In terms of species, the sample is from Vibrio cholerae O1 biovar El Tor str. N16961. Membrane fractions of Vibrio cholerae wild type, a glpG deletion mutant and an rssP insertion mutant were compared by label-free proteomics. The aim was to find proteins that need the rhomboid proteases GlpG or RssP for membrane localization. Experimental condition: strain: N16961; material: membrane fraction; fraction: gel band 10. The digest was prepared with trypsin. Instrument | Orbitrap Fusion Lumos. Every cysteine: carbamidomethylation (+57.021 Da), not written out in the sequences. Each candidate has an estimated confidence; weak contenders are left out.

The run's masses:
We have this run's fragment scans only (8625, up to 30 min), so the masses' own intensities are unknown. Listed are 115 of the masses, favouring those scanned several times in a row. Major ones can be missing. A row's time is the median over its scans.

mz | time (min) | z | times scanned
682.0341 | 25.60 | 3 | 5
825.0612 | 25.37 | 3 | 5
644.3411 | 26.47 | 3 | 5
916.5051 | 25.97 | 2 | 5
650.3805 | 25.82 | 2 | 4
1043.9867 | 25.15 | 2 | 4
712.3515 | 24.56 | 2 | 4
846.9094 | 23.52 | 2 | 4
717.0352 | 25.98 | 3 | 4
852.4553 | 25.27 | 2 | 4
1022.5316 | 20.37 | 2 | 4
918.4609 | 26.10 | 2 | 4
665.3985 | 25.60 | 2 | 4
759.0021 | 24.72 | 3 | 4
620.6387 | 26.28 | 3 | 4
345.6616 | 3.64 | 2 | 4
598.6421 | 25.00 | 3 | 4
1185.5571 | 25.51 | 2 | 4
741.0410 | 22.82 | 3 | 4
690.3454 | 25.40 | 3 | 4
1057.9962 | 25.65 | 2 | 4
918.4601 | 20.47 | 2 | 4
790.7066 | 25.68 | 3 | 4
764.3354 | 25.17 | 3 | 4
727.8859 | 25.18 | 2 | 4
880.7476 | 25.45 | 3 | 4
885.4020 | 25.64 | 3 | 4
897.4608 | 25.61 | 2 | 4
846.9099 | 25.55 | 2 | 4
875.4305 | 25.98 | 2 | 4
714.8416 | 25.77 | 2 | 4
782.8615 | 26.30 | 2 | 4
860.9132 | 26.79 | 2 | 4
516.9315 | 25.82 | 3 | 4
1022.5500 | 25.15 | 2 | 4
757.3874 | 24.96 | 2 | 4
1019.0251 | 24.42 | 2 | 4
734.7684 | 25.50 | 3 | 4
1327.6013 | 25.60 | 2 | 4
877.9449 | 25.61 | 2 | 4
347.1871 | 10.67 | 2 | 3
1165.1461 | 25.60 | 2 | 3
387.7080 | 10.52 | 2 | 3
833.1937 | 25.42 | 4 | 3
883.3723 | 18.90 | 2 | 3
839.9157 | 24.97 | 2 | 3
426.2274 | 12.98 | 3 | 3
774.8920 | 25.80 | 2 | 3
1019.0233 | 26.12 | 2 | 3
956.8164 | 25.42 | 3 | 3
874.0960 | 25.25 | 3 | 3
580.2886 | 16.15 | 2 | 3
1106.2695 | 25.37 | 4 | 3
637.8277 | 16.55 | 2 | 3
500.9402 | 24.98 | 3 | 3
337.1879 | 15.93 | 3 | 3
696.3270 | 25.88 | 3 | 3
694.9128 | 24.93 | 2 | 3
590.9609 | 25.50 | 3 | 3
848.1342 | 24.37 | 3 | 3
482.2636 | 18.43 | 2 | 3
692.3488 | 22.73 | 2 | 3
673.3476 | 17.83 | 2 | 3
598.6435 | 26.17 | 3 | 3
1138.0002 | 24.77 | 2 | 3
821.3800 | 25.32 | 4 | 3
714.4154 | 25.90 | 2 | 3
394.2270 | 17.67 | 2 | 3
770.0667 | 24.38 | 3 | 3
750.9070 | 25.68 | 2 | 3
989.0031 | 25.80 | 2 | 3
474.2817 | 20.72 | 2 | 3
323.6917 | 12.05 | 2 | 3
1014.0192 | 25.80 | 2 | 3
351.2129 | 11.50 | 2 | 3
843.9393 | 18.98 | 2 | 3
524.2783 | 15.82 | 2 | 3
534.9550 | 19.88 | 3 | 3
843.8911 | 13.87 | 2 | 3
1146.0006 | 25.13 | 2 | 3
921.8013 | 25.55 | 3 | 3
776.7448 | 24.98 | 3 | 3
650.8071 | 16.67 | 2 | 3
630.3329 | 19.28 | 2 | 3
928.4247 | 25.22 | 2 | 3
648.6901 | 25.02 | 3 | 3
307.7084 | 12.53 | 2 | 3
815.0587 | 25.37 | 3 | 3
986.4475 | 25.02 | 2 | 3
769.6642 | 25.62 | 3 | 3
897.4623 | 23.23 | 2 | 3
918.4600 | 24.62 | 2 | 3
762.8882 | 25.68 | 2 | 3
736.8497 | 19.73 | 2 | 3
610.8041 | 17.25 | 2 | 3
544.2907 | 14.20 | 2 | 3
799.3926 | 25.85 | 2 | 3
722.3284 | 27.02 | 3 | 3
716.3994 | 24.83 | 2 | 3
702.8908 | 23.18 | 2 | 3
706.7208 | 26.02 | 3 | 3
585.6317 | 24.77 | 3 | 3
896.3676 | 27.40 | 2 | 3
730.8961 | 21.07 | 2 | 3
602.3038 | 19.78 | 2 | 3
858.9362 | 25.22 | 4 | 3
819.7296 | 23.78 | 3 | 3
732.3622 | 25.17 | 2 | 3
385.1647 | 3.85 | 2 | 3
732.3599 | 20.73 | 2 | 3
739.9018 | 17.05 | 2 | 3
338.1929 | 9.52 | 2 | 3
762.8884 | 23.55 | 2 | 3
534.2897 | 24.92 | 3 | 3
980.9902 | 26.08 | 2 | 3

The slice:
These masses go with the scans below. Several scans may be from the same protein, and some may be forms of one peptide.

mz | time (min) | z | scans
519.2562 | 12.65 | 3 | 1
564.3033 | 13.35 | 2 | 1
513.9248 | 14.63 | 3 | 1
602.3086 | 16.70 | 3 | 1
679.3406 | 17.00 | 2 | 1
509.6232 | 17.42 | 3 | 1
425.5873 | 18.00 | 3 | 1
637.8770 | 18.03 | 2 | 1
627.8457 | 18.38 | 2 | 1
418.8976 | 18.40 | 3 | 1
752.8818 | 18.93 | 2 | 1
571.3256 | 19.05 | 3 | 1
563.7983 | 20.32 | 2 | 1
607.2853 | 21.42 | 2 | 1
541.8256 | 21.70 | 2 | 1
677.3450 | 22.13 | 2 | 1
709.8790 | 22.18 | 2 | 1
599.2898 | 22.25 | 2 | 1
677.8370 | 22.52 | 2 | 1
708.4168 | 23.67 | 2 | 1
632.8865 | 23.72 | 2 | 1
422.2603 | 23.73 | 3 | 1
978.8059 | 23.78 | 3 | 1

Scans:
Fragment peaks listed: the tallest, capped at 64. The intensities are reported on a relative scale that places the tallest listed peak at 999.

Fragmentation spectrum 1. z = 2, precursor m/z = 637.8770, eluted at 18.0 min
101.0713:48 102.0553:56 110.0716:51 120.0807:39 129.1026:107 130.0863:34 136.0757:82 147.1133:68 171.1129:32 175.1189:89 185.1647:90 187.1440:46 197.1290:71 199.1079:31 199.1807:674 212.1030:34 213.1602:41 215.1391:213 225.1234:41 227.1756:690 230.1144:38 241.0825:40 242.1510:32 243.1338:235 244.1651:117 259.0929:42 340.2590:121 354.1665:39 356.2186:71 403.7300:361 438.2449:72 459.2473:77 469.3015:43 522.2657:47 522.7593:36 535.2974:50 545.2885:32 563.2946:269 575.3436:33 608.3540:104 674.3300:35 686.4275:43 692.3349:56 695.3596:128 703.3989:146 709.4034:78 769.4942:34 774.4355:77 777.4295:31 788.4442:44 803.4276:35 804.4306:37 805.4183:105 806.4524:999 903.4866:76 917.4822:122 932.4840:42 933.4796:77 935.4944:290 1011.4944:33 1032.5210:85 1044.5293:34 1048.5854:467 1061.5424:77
Peak assignments: 147.11 y1 +K, 244.17 y2 +P, 438.24 y4 +GH, 608.35 y6 +GL, 709.40 y7 +T, 806.45 y8 +P, 403.73 y8++, 935.49 y9 +E, 1048.59 y10 +I, 227.18 b2 +LI, 340.26 b3 +I, 469.30 b4 +E, 129.10 y1-H2O, 130.09 y1-NH3, 788.44 y8-H2O, 917.48 y9-H2O, 459.25 y9-H2O++, 199.18 a2, 171.11 int. GL, 199.11 int. PT, 356.22 int. IIE, 563.29 int. PTGLGH, 102.06 immonium E, 110.07 immonium H
Best hit: LIIEPTGLGHPK
Certainty: very strong
Other candidates: -
Apparently also in the isolation window: ELEEAGATVEVK, 2+, precursor 637.82. Ions: 243.13 b2, 575.34 y5, 703.40 y7, 774.44 y8, 1032.52 y10

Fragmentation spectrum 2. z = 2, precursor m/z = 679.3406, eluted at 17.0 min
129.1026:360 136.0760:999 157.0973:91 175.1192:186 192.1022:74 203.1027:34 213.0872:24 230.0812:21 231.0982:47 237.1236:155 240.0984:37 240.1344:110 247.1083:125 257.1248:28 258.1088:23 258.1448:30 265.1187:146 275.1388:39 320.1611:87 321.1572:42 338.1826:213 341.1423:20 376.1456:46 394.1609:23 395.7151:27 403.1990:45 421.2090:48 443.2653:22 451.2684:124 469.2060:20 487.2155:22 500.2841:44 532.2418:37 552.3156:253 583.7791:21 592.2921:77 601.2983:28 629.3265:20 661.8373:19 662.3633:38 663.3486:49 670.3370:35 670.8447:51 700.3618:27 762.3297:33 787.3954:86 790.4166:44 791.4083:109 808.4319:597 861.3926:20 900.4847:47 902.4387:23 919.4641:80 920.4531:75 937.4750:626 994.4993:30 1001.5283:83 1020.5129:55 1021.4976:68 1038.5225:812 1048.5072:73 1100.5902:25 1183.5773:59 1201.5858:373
Peak assignments: 175.12 y1 +R, 338.18 y2 +Y, 451.27 y3 +L, 552.32 y4 +T, 808.43 y6 +QQ, 937.48 y7 +E, 1038.52 y8 +T, 1201.59 y9 +Y, 601.30 y9++, 157.10 b2 +GV, 320.16 b3 +Y, 421.21 b4 +T, 321.16 y2-NH3, 662.36 y5-H2O, 663.35 y5-NH3, 790.42 y6-H2O, 791.41 y6-NH3, 395.72 y6-H2O++, 919.46 y7-H2O, 920.45 y7-NH3, 1021.50 y8-NH3, 592.29 y9-H2O++, 403.20 b4-H2O, 532.24 b5-H2O, 129.10 a2, 670.34 p-H2O++, 203.10 int. TE-CO, 213.09 int. TE-H2O, 231.10 int. TE, 237.12 int. YT-CO, 240.10 int. EQ-H2O, 247.11 int. YT-H2O, 257.12 int. QQ, 258.11 int. EQ, 265.12 int. YT, 394.16 int. YTE, 487.22 int. TEQQ, 136.08 immonium Y, 670.84 p-H2O++ iso1
Best hit: GVYTEQQTLYR
Certainty: very strong
Other candidates: -
Apparently also in the isolation window: GTVVTISAEGPQAK, 2+, precursor 679.37. Ions: 258.14 b3, 443.27 y4, 500.28 y5, 629.33 y6, 700.36 y7, 787.40 y8, 900.48 y9, 1001.53 y10, 1100.59 y11

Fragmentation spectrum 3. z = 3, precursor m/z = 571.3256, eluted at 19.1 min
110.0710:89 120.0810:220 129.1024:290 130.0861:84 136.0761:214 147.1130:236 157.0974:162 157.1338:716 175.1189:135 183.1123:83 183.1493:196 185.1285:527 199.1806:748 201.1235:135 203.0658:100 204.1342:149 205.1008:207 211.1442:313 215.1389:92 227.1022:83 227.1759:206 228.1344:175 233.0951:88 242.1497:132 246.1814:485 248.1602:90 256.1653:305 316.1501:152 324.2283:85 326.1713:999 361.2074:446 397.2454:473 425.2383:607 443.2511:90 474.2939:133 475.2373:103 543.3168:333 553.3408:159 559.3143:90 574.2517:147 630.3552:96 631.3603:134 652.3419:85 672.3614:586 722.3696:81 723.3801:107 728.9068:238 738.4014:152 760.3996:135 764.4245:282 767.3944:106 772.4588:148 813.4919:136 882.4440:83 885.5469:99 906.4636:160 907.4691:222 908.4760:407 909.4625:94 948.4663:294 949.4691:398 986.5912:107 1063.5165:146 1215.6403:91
Peak assignments: 147.11 y1 +K, 204.13 y2 +G, 543.32 y5 +PEI, 772.46 y7 +TK, 885.55 y8 +L, 986.59 y9 +T, 672.36 y13++, 728.91 y14++ +L, 764.42 y15++ +A, 185.13 b2 +AL, 256.17 b3 +A, 129.10 y1-H2O, 130.09 y1-NH3, 157.13 a2, 242.15 int. ALG
Best hit: ALALGANDTLTKPEIGK
Certainty: very strong
Other candidates: -

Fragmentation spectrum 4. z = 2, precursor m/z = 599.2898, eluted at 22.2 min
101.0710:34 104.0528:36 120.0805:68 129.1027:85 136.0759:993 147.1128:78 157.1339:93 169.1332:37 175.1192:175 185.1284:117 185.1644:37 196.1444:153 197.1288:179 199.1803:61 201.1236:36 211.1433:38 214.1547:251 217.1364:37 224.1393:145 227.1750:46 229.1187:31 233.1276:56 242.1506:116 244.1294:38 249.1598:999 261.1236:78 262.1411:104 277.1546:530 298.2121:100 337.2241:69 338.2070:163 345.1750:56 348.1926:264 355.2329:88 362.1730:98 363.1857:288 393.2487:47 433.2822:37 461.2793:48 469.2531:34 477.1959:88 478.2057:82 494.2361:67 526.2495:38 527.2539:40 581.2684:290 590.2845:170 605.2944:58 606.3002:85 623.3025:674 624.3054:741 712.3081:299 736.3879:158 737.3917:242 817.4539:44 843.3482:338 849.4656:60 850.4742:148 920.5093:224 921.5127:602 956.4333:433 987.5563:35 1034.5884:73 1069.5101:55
Peak assignments: 175.12 y1 +R, 494.24 y4 +GFD, 581.27 y5 +S, 712.31 y6 +M, 843.35 y7 +M, 956.43 y8 +L, 1069.51 y9 +L, 242.15 b2 +QL, 355.23 b3 +L, 224.14 b2-H2O, 337.22 b3-H2O, 338.21 b3-NH3, 469.25 b4-NH3, 101.07 a1, 214.15 a2, 590.28 p-H2O++, 104.05 immonium M, 120.08 immonium F
Best hit: QLLMMSGFDR
Certainty: very strong
Other candidates: -
Apparently also in the isolation window: YLALLPYTDK, 2+, precursor 598.83. Ions: 147.11 y1, 262.14 y2, 277.15 b2, 348.19 b3, 363.19 y3, 461.28 b4, 526.25 y4, 623.30 y5, 736.39 y6, 920.51 y8

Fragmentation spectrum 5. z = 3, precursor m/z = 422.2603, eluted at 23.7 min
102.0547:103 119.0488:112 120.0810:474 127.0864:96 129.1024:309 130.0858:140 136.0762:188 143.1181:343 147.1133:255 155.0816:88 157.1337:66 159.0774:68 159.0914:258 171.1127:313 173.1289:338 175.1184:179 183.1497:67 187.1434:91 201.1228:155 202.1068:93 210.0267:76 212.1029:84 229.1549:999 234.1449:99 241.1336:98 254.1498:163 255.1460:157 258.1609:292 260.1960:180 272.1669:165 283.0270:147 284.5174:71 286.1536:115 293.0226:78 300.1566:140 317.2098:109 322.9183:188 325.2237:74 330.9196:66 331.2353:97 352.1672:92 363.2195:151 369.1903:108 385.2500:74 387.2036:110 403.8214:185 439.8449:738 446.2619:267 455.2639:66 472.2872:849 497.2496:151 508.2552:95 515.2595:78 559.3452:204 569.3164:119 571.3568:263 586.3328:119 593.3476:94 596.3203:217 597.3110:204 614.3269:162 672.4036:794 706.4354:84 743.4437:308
Peak assignments: 147.11 y1 +K, 260.20 y2 +L, 331.24 y3 +A, 446.26 y4 +D, 559.35 y5 +L, 593.35 b5, 706.44 b6 +L, 129.10 y1-H2O, 130.09 y1-NH3, 120.08 immonium F
Best hit: LKFGFLLDALK
Certainty: strong
Other candidates: -

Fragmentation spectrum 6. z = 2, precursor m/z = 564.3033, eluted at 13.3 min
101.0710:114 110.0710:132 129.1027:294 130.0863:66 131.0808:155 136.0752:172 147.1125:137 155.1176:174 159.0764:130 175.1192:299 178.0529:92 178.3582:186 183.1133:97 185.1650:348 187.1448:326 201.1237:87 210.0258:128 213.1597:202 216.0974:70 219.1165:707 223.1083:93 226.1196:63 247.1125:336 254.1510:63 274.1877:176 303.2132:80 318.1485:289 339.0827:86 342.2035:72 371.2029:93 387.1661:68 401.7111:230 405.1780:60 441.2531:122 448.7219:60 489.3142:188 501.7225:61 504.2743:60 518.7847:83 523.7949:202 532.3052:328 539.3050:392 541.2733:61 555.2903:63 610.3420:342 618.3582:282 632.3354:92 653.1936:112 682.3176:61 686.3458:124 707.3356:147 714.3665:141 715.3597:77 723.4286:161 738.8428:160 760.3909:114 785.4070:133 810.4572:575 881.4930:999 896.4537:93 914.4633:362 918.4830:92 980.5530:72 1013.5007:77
Peak assignments: 175.12 y1 +R, 274.19 y2 +V, 539.31 y4 +HQ, 610.34 y5 +A, 723.43 y6 +L, 810.46 y7 +S, 881.49 y8 +A, 441.25 y8++, 980.55 y9 +V, 247.11 b2 +M(ox)V, 318.15 b3 +A, 405.18 b4 +S, 183.11 b2-CH4SO, 254.15 b3-CH4SO, 387.17 b4-H2O, 219.12 a2, 532.31 p-CH4SO++, 555.29 p-H2O++, 131.08 int. AS-CO, 159.08 int. AS, 201.12 int. SL, 101.07 immonium Q, 110.07 immonium H
Best hit: M(ox)VASLAHQVR
Certainty: very strong
Other candidates: -

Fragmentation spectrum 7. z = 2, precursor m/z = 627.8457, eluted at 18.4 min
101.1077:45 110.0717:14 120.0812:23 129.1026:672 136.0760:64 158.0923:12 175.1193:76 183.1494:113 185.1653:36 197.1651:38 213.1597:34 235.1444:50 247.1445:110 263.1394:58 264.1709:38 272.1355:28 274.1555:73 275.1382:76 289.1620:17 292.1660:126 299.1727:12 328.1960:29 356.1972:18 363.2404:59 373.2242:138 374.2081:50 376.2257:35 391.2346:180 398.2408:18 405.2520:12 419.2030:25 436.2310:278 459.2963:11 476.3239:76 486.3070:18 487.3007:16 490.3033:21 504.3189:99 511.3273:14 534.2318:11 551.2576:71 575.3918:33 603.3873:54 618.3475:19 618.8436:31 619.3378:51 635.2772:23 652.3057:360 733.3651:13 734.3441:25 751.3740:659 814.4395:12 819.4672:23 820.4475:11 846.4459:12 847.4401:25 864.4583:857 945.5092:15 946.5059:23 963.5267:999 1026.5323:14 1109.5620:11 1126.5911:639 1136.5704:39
Peak assignments: 175.12 y1 +R, 289.16 y2 +N, 436.23 y3 +F, 551.26 y4 +D, 652.31 y5 +T, 751.37 y6 +V, 864.46 y7 +I, 963.53 y8 +V, 1126.59 y9 +Y, 292.17 b2 +KY, 391.23 b3 +V, 504.32 b4 +I, 603.39 b5 +V, 819.47 b7 +TD, 158.09 y1-NH3, 272.14 y2-NH3, 419.20 y3-NH3, 534.23 y4-NH3, 635.28 y5-NH3, 733.37 y6-H2O, 734.34 y6-NH3, 846.45 y7-H2O, 847.44 y7-NH3, 945.51 y8-H2O, 946.51 y8-NH3, 1109.56 y9-NH3, 274.16 b2-H2O, 275.14 b2-NH3, 373.22 b3-H2O, 374.21 b3-NH3, 486.31 b4-H2O, 101.11 a1, 264.17 a2, 363.24 a3, 476.32 a4, 575.39 a5, 618.84 p-H2O++, 619.34 p-NH3++, 185.17 int. VI-CO, 213.16 int. VI, 235.14 int. YV-CO, 263.14 int. YV, 376.23 int. YVI, 120.08 immonium F, 136.08 immonium Y
Best hit: KYVIVTDFNR
Certainty: very strong
Other candidates: -

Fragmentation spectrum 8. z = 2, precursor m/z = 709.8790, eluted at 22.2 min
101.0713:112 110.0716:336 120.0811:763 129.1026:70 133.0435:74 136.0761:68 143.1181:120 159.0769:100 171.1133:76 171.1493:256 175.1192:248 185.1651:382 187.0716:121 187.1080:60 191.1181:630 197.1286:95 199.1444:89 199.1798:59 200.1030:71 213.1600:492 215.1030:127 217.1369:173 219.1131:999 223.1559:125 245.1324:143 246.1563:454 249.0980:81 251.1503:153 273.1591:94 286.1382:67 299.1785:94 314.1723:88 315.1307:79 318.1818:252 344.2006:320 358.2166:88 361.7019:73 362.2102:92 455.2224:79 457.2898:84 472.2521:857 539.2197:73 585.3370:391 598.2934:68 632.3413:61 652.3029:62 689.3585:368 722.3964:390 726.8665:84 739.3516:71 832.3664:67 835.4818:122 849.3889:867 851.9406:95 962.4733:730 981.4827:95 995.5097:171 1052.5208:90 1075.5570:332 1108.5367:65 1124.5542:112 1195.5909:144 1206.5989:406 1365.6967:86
Peak assignments: 175.12 y1 +R, 632.34 y5, 689.36 y6 +G, 849.39 y7 +C, 962.47 y8 +L, 1075.56 y9 +L, 1206.60 y10 +M, 213.16 b2 +LV, 344.20 b3 +M, 457.29 b4 +L, 832.37 y7-NH3, 185.17 a2, 358.22 int. MLL, 133.04 immonium C(cam)
Best hit: LVMLLCGTENIR
Certainty: very strong
Other candidates: -
Apparently also in the isolation window: FAVVDAQSGEQHLSGLAECLHLPEAR, 4+, precursor 709.35. Ions: 219.11 b2, 246.16 y2, 318.18 b3, 472.25 y4, 585.34 y5, 722.40 y6, 835.48 y7, 995.51 y8, 1124.55 y9, 1195.59 y10, 1365.70 y12

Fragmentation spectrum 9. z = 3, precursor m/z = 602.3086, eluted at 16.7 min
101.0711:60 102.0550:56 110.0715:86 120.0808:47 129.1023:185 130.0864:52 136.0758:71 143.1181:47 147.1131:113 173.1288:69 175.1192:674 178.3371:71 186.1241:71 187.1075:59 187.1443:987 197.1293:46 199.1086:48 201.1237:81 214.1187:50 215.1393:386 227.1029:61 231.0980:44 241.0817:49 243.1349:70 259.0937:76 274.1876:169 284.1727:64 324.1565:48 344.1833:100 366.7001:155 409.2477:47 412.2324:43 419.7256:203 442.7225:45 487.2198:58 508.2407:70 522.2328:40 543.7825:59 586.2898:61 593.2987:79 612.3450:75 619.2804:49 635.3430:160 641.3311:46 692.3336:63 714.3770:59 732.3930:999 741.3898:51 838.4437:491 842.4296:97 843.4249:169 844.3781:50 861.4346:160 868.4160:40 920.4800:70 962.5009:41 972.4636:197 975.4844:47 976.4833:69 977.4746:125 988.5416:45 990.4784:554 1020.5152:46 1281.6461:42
Peak assignments: 147.11 y1 +K, 284.17 y2 +H, 412.23 y3 +Q, 612.35 y5 +SL, 741.39 y6 +E, 838.44 y7 +P, 419.73 y7++, 201.12 b2 +IS, 868.42 b9, 129.10 y1-H2O, 130.09 y1-NH3, 920.48 y8-NH3, 173.13 a2, 101.07 immonium Q, 102.06 immonium E, 110.07 immonium H
Best hit: ISVQDNGPGVPESLQHK
Certainty: very strong
Other candidates: -
Apparently also in the isolation window: TLEEPPEYVK, 2+, precursor 602.81. Ions: 215.14 b2, 344.18 b3, 409.25 y3, 635.34 y5, 732.39 y6, 861.43 y7, 990.48 y8

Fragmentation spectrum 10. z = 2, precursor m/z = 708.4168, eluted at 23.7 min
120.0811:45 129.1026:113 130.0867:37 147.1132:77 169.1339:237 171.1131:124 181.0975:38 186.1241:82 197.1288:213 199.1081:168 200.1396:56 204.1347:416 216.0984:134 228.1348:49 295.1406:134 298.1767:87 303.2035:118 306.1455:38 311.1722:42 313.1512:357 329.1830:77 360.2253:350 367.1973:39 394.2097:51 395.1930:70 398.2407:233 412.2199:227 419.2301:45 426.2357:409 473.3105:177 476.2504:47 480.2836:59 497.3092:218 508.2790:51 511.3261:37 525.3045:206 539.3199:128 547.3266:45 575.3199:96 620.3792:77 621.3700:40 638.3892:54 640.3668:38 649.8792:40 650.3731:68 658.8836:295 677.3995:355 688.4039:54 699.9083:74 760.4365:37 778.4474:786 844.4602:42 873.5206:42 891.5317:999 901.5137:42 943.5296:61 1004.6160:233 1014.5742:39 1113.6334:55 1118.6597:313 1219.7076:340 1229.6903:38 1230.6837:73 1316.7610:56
Peak assignments: 147.11 y1 +K, 204.13 y2 +G, 303.20 y3 +V, 360.23 y4 +G, 473.31 y5 +L, 620.38 y6 +F, 677.40 y7 +G, 778.45 y8 +T, 891.53 y9 +I, 1004.62 y10 +I, 1118.66 y11 +N, 1219.71 y12 +T, 1316.76 y13 +P, 658.88 y13++, 197.13 b2 +VP, 298.18 b3 +T, 412.22 b4 +N, 525.30 b5 +I, 638.39 b6 +I, 943.53 b9 +TGF, 1113.63 b11 +LG, 129.10 y1-H2O, 130.09 y1-NH3, 186.12 y2-H2O, 760.44 y8-H2O, 873.52 y9-H2O, 649.88 y13-H2O++, 650.37 y13-NH3++, 394.21 b4-H2O, 395.19 b4-NH3, 508.28 b5-NH3, 169.13 a2, 497.31 a5, 699.91 p-NH3++, 171.11 int. LG, 181.10 int. PT-H2O, 199.11 int. PT, 200.14 int. NI-CO, 216.10 int. TN, 228.13 int. NI, 295.14 int. PTN-H2O, 306.15 int. TGF, 311.17 int. TNI-H2O, 313.15 int. PTN, 329.18 int. TNI, 419.23 int. ITGF, 426.24 int. PTNI, 539.32 int. PTNII, 640.37 int. PTNIIT, 120.08 immonium F
Best hit: VPTNIITGFLGVGK
Certainty: very strong
Other candidates: -

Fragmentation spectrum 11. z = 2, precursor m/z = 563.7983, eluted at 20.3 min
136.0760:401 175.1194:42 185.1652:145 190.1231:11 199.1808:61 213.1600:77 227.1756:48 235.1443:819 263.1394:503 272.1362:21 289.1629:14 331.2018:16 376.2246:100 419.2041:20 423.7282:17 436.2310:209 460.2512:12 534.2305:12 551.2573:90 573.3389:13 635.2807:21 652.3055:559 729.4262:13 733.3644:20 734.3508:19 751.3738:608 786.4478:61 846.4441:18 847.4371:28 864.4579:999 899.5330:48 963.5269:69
Relative to scan 7, this peptide measures about 128.09 Da lighter. Recurring here: that scan's y1, y2, y3, y4, y5, y6, y7 and y8. Moved by the same mass: that scan's b3 to 263.14 (b2 here), b4 to 376.22 (b3 here).
Peak assignments: 175.12 y1 +R, 289.16 y2 +N, 436.23 y3 +F, 551.26 y4 +D, 652.31 y5 +T, 751.37 y6 +V, 864.46 y7 +I, 963.53 y8 +V, 263.14 b2 +YV, 376.22 b3 +I, 272.14 y2-NH3, 419.20 y3-NH3, 534.23 y4-NH3, 635.28 y5-NH3, 733.36 y6-H2O, 734.35 y6-NH3, 846.44 y7-H2O, 847.44 y7-NH3, 423.73 y7-H2O++, 235.14 a2, 185.17 int. VI-CO, 213.16 int. VI, 136.08 immonium Y
Best hit: YVIVTDFNR
Certainty: very strong
Other candidates: -
Apparently also in the isolation window: ILIGGVINQAK, 2+, precursor 563.35. Ions: 227.18 b2, 460.25 y4, 573.34 y5, 729.43 y7, 786.45 y8, 899.53 y9

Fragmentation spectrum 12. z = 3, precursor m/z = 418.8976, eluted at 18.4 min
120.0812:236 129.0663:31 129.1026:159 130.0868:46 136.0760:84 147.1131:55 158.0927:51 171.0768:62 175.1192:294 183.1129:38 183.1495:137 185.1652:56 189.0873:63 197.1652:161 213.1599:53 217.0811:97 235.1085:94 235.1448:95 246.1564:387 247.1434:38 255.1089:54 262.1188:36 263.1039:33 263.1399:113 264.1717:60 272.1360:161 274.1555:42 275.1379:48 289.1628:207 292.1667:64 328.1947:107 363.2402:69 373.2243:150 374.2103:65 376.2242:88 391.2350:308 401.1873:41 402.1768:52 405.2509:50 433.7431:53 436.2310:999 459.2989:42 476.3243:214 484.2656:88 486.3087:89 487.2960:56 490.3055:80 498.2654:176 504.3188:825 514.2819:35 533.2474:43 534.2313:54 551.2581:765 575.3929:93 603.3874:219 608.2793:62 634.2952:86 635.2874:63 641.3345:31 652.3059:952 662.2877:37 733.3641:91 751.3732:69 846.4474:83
The same neutral mass as scan 7, at another charge and at about the same time. The peaks in common include that scan's b4, b5, y1, y2, y3, y4, y5 and y6.
Peak assignments: 175.12 y1 +R, 289.16 y2 +N, 436.23 y3 +F, 551.26 y4 +D, 652.31 y5 +T, 751.37 y6 +V, 292.17 b2 +KY, 391.24 b3 +V, 504.32 b4 +I, 603.39 b5 +V, 158.09 y1-NH3, 272.14 y2-NH3, 533.25 y4-H2O, 534.23 y4-NH3, 634.30 y5-H2O, 733.36 y6-H2O, 846.45 y7-H2O, 274.16 b2-H2O, 275.14 b2-NH3, 373.22 b3-H2O, 374.21 b3-NH3, 486.31 b4-H2O, 487.30 b4-NH3, 264.17 a2, 363.24 a3, 476.32 a4, 575.39 a5, 185.17 int. VI-CO, 189.09 int. TD-CO, 213.16 int. VI, 217.08 int. TD, 235.11 int. DF-CO, 235.14 int. YV-CO, 262.12 int. FN, 263.10 int. DF, 263.14 int. YV, 376.22 int. YVI, 120.08 immonium F, 136.08 immonium Y
Best hit: KYVIVTDFNR
Certainty: very strong
Other candidates: -

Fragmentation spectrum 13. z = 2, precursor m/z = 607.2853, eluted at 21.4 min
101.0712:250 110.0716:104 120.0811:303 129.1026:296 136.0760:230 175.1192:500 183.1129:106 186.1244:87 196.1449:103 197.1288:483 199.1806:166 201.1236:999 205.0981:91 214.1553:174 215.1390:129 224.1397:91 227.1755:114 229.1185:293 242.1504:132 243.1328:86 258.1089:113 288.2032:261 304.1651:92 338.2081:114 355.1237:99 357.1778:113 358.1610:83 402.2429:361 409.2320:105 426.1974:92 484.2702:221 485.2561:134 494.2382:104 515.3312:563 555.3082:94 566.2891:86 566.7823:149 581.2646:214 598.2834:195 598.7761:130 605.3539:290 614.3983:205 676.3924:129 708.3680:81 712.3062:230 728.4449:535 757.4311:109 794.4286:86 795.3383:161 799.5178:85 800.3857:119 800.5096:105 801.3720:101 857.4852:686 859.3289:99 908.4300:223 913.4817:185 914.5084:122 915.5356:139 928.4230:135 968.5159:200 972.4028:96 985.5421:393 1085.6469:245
Against scan 4, this peptide measures about 15.99 Da heavier. Recurring here: that scan's b2, y1, y4, y5 and y6. Shifted by that mass: that scan's y7 to 859.33.
Peak assignments: 175.12 y1 +R, 494.24 y4 +GFD, 581.26 y5 +S, 712.31 y6 +M, 859.33 y7 +M(ox), 242.15 b2 +QL, 908.43 y8-CH4SO, 224.14 b2-H2O, 338.21 b3-NH3, 101.07 a1, 214.16 a2, 598.28 p-H2O++, 598.78 p-NH3++, 120.08 immonium F
Best hit: QLLM(ox)MSGFDR
Certainty: strong
Other candidates: -

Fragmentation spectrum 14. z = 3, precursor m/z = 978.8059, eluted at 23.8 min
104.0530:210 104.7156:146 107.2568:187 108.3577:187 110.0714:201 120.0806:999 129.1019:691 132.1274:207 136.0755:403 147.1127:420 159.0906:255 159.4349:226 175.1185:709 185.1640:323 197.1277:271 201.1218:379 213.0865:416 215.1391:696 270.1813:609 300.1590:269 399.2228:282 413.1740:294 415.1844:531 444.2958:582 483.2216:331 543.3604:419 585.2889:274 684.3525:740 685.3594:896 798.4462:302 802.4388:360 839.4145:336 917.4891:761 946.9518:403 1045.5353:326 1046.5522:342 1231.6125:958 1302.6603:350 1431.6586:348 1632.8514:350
Peak assignments: 175.12 y1 +R, 444.30 y4 +AVV, 543.36 y5 +V, 917.49 y8 +DCV, 1045.54 y9 +Q, 1231.61 y11 +GE, 1302.66 y12 +A, 201.12 b2 +IS, 270.18 int. VVA, 120.08 immonium F, 159.09 immonium W
Best hit: ISWNDVESPSQFLEAGEQDCVVAVVR
Certainty: strong
Other candidates: -

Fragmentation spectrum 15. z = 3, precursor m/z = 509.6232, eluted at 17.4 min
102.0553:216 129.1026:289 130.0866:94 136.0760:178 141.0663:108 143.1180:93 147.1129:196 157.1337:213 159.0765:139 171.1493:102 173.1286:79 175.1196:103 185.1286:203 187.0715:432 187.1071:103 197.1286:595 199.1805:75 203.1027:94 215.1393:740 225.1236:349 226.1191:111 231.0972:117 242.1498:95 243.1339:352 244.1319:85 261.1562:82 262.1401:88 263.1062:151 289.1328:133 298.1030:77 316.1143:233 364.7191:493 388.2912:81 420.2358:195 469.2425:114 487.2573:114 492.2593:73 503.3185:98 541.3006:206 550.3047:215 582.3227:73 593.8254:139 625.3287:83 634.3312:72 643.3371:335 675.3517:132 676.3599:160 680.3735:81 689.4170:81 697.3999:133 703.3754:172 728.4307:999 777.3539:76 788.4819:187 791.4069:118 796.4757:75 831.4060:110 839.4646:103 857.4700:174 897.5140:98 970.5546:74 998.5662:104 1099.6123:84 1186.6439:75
Peak assignments: 147.11 y1 +K, 261.16 y2 +N, 697.40 y6, 796.48 y7 +V, 897.51 y8 +T, 998.57 y9 +T, 1099.61 y10 +T, 550.30 y10++, 1186.64 y11 +S, 593.83 y11++, 185.13 b2 +LA, 242.15 b3 +G, 129.10 y1-H2O, 130.09 y1-NH3, 244.13 y2-NH3, 680.37 y6-NH3, 541.30 y10-H2O++, 157.13 a2
Best hit: LAGVSTTTVSHVINK
Certainty: very strong
Other candidates: -

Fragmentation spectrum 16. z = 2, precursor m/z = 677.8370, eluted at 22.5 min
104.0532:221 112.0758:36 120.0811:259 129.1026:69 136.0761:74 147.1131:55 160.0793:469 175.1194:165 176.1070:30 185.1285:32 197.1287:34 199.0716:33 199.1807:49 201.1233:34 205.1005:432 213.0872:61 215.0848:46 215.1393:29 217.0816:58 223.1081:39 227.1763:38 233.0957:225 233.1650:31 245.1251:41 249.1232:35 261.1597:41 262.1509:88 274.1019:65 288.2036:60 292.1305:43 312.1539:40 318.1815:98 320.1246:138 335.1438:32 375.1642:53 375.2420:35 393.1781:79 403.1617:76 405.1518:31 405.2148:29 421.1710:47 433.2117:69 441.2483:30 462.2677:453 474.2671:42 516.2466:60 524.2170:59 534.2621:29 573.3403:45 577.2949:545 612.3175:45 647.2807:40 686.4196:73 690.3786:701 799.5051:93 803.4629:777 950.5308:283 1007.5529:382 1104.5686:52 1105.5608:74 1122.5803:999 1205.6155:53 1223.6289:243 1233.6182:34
Peak assignments: 175.12 y1 +R, 262.15 y2 +S, 462.27 y4 +SI, 577.29 y5 +D, 690.38 y6 +I, 803.46 y7 +L, 950.53 y8 +F, 1007.55 y9 +G, 1122.58 y10 +N(deam), 1223.63 y11 +T, 612.32 y11++, 233.10 b2 +MT, 245.13 y2-NH3, 1104.57 y10-H2O, 1105.56 y10-NH3, 1205.62 y11-H2O, 215.08 b2-H2O, 647.28 b6-H2O, 205.10 a2, 320.12 a3, 199.07 int. TN(deam)-H2O, 199.18 int. LI-CO, 201.12 int. SI, 217.08 int. TN(deam), 227.18 int. LI, 233.17 int. FL-CO, 261.16 int. FL, 274.10 int. TN(deam)G, 318.18 int. GFL, 421.17 int. TN(deam)GF, 433.21 int. N(deam)GFL, 104.05 immonium M, 120.08 immonium F
Best hit: MTN(deam)GFLIDSISR
Certainty: very strong
Other candidates: -

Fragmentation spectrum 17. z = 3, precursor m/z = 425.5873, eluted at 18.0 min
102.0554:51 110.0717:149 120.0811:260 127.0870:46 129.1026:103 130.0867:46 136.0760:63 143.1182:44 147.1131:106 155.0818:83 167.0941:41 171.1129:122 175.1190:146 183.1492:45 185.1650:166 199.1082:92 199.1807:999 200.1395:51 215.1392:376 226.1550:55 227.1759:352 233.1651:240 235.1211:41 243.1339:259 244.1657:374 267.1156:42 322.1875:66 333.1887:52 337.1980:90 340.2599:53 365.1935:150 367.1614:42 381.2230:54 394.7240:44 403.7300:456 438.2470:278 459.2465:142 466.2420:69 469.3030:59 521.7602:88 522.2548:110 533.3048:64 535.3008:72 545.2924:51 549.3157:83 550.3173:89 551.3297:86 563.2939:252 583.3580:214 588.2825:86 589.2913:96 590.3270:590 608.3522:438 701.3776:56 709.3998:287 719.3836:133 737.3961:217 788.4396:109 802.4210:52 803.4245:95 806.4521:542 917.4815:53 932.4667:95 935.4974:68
The same neutral mass as scan 1, in a different charge state and at about the same time. The peaks in common include scan 1's y1, y2, y4, y6, y7, y8, y8++ and y9.
Peak assignments: 147.11 y1 +K, 244.17 y2 +P, 381.22 y3 +H, 438.25 y4 +G, 551.33 y5 +L, 608.35 y6 +G, 709.40 y7 +T, 806.45 y8 +P, 403.73 y8++, 935.50 y9 +E, 227.18 b2 +LI, 340.26 b3 +I, 469.30 b4 +E, 129.10 y1-H2O, 130.09 y1-NH3, 226.16 y2-H2O, 788.44 y8-H2O, 394.72 y8-H2O++, 917.48 y9-H2O, 459.25 y9-H2O++, 199.18 a2, 143.12 int. GL-CO, 171.11 int. GL, 199.11 int. PT, 215.14 int. IE-CO, 235.12 int. HP, 243.13 int. IE, 365.19 int. GLGH, 563.29 int. PTGLGH, 102.06 immonium E, 110.07 immonium H
Best hit: LIIEPTGLGHPK
Certainty: very strong
Other candidates: -
Apparently also in the isolation window: LFGSIGTR, 2+, precursor 425.74. Ions: 175.12 y1, 333.19 y3, 533.30 y5, 590.33 y6, 737.40 y7

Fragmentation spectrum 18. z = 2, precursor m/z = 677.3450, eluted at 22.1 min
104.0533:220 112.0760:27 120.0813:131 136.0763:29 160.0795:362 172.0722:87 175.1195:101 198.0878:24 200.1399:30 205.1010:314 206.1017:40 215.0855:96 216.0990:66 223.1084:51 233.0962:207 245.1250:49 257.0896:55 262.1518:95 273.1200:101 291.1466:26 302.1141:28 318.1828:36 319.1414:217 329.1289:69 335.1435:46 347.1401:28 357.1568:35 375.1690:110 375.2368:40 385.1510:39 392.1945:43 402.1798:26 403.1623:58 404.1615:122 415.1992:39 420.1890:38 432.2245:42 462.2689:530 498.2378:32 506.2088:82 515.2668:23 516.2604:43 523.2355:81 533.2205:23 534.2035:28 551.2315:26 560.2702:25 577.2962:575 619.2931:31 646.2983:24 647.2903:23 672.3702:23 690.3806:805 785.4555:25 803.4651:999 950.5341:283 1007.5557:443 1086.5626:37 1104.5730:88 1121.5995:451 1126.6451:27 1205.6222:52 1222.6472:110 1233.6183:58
Compared with scan 16, the neutral mass is about 0.98 Da lighter. Shared peaks include that scan's y1, y2, y4, y5, y6, y7, y8 and y9. Moved by the same mass: scan 16's y10 to 1121.60, y11 to 1222.65.
Peak assignments: 175.12 y1 +R, 262.15 y2 +S, 375.24 y3 +I, 462.27 y4 +S, 577.30 y5 +D, 690.38 y6 +I, 803.47 y7 +L, 950.53 y8 +F, 1007.56 y9 +G, 1121.60 y10 +N, 1222.65 y11 +T, 233.10 b2 +MT, 347.14 b3 +N, 404.16 b4 +G, 551.23 b5 +F, 245.13 y2-NH3, 560.27 y5-NH3, 672.37 y6-H2O, 785.46 y7-H2O, 1104.57 y10-NH3, 1205.62 y11-NH3, 215.09 b2-H2O, 329.13 b3-H2O, 533.22 b5-H2O, 534.20 b5-NH3, 646.30 b6-H2O, 647.29 b6-NH3, 205.10 a2, 319.14 a3, 523.24 a5, 172.07 int. NG, 198.09 int. TN-H2O, 216.10 int. TN, 273.12 int. TNG, 318.18 int. GFL, 420.19 int. TNGF, 432.22 int. NGFL, 104.05 immonium M, 120.08 immonium F, 206.10 a2 iso1
Best hit: MTNGFLIDSISR
Certainty: very strong
Other candidates: -

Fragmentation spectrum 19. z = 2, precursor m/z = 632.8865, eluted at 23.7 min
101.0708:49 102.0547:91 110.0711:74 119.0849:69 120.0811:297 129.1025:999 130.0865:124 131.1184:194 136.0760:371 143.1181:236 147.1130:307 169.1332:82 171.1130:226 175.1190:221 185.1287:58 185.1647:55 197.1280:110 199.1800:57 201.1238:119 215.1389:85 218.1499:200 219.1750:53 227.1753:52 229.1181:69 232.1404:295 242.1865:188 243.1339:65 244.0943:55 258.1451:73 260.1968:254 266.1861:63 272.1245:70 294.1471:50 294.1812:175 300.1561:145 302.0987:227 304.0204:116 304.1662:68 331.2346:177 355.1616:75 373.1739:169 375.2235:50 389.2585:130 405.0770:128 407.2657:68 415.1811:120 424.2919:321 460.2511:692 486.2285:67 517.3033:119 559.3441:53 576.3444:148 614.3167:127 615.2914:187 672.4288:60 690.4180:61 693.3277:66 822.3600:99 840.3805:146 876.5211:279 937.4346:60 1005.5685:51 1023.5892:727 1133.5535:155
The same neutral mass as scan 5, at another charge and at about the same time. The peaks in common include scan 5's y1, y2, y3 and y5.
Peak assignments: 147.11 y1 +K, 260.20 y2 +L, 331.23 y3 +A, 559.34 y5 +LD, 672.43 y6 +L, 876.52 y8 +GF, 1023.59 y9 +F, 576.34 y10++ +K, 242.19 b2 +LK, 389.26 b3 +F, 1005.57 b9, 129.10 y1-H2O, 130.09 y1-NH3, 300.16 int. LDA, 120.08 immonium F
Best hit: LKFGFLLDALK
Certainty: very strong
Other candidates: -

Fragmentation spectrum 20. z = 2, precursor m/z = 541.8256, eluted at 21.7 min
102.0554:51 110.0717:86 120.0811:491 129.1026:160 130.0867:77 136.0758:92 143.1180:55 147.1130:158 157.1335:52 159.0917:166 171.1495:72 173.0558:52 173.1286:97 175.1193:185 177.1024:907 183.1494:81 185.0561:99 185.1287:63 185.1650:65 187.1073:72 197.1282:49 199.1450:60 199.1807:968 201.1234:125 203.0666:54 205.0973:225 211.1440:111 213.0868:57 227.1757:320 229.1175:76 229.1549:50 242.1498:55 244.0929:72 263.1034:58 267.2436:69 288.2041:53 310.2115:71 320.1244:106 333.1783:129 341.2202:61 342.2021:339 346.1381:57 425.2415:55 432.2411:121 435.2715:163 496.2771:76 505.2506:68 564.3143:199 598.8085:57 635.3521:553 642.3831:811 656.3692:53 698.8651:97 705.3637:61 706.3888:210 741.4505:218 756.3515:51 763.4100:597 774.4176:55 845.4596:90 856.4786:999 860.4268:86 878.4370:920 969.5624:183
Peak assignments: 147.11 y1 +K, 333.18 y3 +GE, 432.24 y4 +V, 642.38 y6 +PL, 741.45 y7 +V, 856.48 y8 +D, 969.56 y9 +L, 227.18 b2 +LL, 342.20 b3 +D, 129.10 y1-H2O, 130.09 y1-NH3, 199.18 a2, 310.21 int. VPL, 425.24 int. LDVP, 496.28 int. PLVGE, 102.06 immonium E
Best hit: LLDVPLVGEK
Certainty: very strong
Other candidates: -

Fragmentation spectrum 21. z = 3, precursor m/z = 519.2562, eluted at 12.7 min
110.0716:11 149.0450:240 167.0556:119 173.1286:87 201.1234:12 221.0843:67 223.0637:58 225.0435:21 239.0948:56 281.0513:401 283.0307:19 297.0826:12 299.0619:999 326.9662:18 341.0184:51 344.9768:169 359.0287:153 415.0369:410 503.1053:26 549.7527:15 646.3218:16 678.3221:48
Peak assignments: 549.75 y9++, 678.32 y12++ +SAV, 201.12 b2 +SI, 646.32 y12-CH4SO++, 173.13 a2, 110.07 immonium H
Best hit: SISAVHSIHDM(ox)SQK
Certainty: weak
Other candidates: -

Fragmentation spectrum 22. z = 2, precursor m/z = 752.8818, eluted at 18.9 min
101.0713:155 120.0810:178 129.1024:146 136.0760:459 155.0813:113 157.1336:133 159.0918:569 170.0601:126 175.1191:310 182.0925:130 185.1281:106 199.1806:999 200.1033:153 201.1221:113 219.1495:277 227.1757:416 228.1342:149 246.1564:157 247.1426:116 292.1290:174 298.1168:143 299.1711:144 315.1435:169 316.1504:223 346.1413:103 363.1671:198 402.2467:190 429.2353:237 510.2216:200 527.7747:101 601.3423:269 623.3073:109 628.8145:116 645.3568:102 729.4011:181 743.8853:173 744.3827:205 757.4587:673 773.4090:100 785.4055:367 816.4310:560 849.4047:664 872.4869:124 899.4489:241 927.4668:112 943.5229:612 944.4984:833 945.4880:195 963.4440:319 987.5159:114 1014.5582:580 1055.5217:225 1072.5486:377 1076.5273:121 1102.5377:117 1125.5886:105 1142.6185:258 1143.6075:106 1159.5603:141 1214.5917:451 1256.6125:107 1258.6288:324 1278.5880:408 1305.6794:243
Peak assignments: 510.22 y4, 623.31 y5 +L, 849.40 y7 +PE, 963.44 y8 +N, 1076.53 y9 +I, 1278.59 y11 +SD, 227.18 b2 +II, 429.24 b4 +SD, 129.10 y1-H2O, 785.41 y7-CH4SO, 899.45 y8-CH4SO, 1214.59 y11-CH4SO, 199.18 a2, 743.89 p-H2O++, 316.15 int. ISD, 744.38 p-H2O++ iso1
Best hit: IISDINPELSM(ox)EK
Certainty: very strong
Other candidates: -
Apparently also in the isolation window: IKHEIGSAYPGDDVQEIEVR, 3+, precursor 752.38. Ions: 175.12 y1, 645.36 y5, 872.49 y7, 987.52 y8, 1102.54 y9, 1159.56 y10, 1256.61 y11

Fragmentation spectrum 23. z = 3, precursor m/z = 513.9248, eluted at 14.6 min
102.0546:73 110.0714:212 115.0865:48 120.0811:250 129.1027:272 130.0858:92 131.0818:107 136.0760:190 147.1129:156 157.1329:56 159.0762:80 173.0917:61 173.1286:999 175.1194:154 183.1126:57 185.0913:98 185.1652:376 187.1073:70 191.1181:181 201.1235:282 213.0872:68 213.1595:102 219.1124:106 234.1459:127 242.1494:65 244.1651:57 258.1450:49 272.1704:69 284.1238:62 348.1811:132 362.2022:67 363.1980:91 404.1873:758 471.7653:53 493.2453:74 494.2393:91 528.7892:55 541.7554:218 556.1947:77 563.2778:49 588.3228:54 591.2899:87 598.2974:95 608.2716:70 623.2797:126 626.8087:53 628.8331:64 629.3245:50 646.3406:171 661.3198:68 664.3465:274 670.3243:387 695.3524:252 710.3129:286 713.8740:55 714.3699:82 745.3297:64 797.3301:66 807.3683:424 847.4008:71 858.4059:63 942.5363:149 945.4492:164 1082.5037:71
Peak assignments: 147.11 y1 +K, 362.20 y3 +SQ, 493.25 y4 +M, 608.27 y5 +D, 745.33 y6 +H, 858.41 y7 +I, 945.45 y8 +S, 1082.50 y9 +H, 541.76 y9++, 591.29 y10++ +V, 626.81 y11++ +A, 670.32 y12++ +S, 201.12 b2 +SI, 129.10 y1-H2O, 130.09 y1-NH3, 258.15 y2-NH3, 173.09 y3-NH3++, 661.32 y12-H2O++, 183.11 b2-H2O, 664.35 b7-H2O, 173.13 a2, 110.07 immonium H
Best hit: SISAVHSIHDMSQK
Certainty: very strong
Other candidates: -

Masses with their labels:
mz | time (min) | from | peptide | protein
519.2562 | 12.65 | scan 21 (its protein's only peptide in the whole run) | SISAVHSIHDM(ox)SQK (uncertain) | Methyl-accepting chemotaxis protein (Q9KKL5), if the peptide is right (rests on one peptide)
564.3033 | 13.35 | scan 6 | M(ox)VASLAHQVR | histidine kinase (H9L4P6)
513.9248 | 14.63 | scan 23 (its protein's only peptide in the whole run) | SISAVHSIHDMSQK | Methyl-accepting chemotaxis protein (Q9KKL5) (rests on one peptide)
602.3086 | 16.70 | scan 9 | ISVQDNGPGVPESLQHK | histidine kinase (H9L4P6)
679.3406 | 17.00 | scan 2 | GVYTEQQTLYR | Uroporphyrin-III C-methyltransferase, putative (Q9KVM3)
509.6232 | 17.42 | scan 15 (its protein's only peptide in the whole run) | LAGVSTTTVSHVINK | purR (rests on one peptide)
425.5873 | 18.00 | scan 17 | LIIEPTGLGHPK | CobW C-terminal domain-containing protein (Q9KM61)
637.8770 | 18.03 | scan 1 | LIIEPTGLGHPK | CobW C-terminal domain-containing protein (Q9KM61)
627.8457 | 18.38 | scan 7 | KYVIVTDFNR | Chemotaxis protein CheV (Q9KRN4)
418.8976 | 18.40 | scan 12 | KYVIVTDFNR | Chemotaxis protein CheV (Q9KRN4)
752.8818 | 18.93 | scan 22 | IISDINPELSM(ox)EK | Chemotaxis protein CheV (Q9KRN4)
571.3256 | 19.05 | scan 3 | ALALGANDTLTKPEIGK | Chemotaxis protein CheV (Q9KRN4)
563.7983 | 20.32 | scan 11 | YVIVTDFNR | Chemotaxis protein CheV (Q9KRN4)
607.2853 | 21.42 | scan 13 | QLLM(ox)MSGFDR | aspS
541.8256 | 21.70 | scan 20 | LLDVPLVGEK | histidine kinase (H9L4P6)
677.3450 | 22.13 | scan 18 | MTNGFLIDSISR | Chemotaxis protein CheV (Q9KRN4)
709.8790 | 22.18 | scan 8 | LVMLLCGTENIR | aspS
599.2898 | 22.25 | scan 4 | QLLMMSGFDR | aspS
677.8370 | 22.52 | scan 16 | MTN(deam)GFLIDSISR | Chemotaxis protein CheV (Q9KRN4)
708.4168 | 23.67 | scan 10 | VPTNIITGFLGVGK | CobW C-terminal domain-containing protein (Q9KM61)
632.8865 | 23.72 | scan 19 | LKFGFLLDALK | aspS
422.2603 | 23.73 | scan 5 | LKFGFLLDALK | aspS
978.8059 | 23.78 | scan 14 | ISWNDVESPSQFLEAGEQDCVVAVVR | Chemotaxis protein CheV (Q9KRN4)

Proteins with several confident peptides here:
- Scans 1, 10 and 17: 2 peptides of CobW C-terminal domain-containing protein (VC_A0527, Q9KM61). These scans cover residues 5-18 and 90-101 of its 329 residues.
- Scans 3, 7, 11, 12, 14, 16, 18 and 22: 6 peptides of Chemotaxis protein CheV (VC_1602, Q9KRN4). These scans cover residues 98-119, 123-148, 162-174 and 300-316 of its 328 residues.
- Scans 4, 5, 8, 13 and 19: 3 peptides of Aspartate--tRNA ligase (aspS, Q9KSU0). These scans cover residues 199-208, 512-522 and 538-549 of its 591 residues.
- Scans 6, 9 and 20: 3 peptides of histidine kinase (VC_2136, H9L4P6). These scans cover residues 53-62, 129-138 and 273-289 of its 351 residues.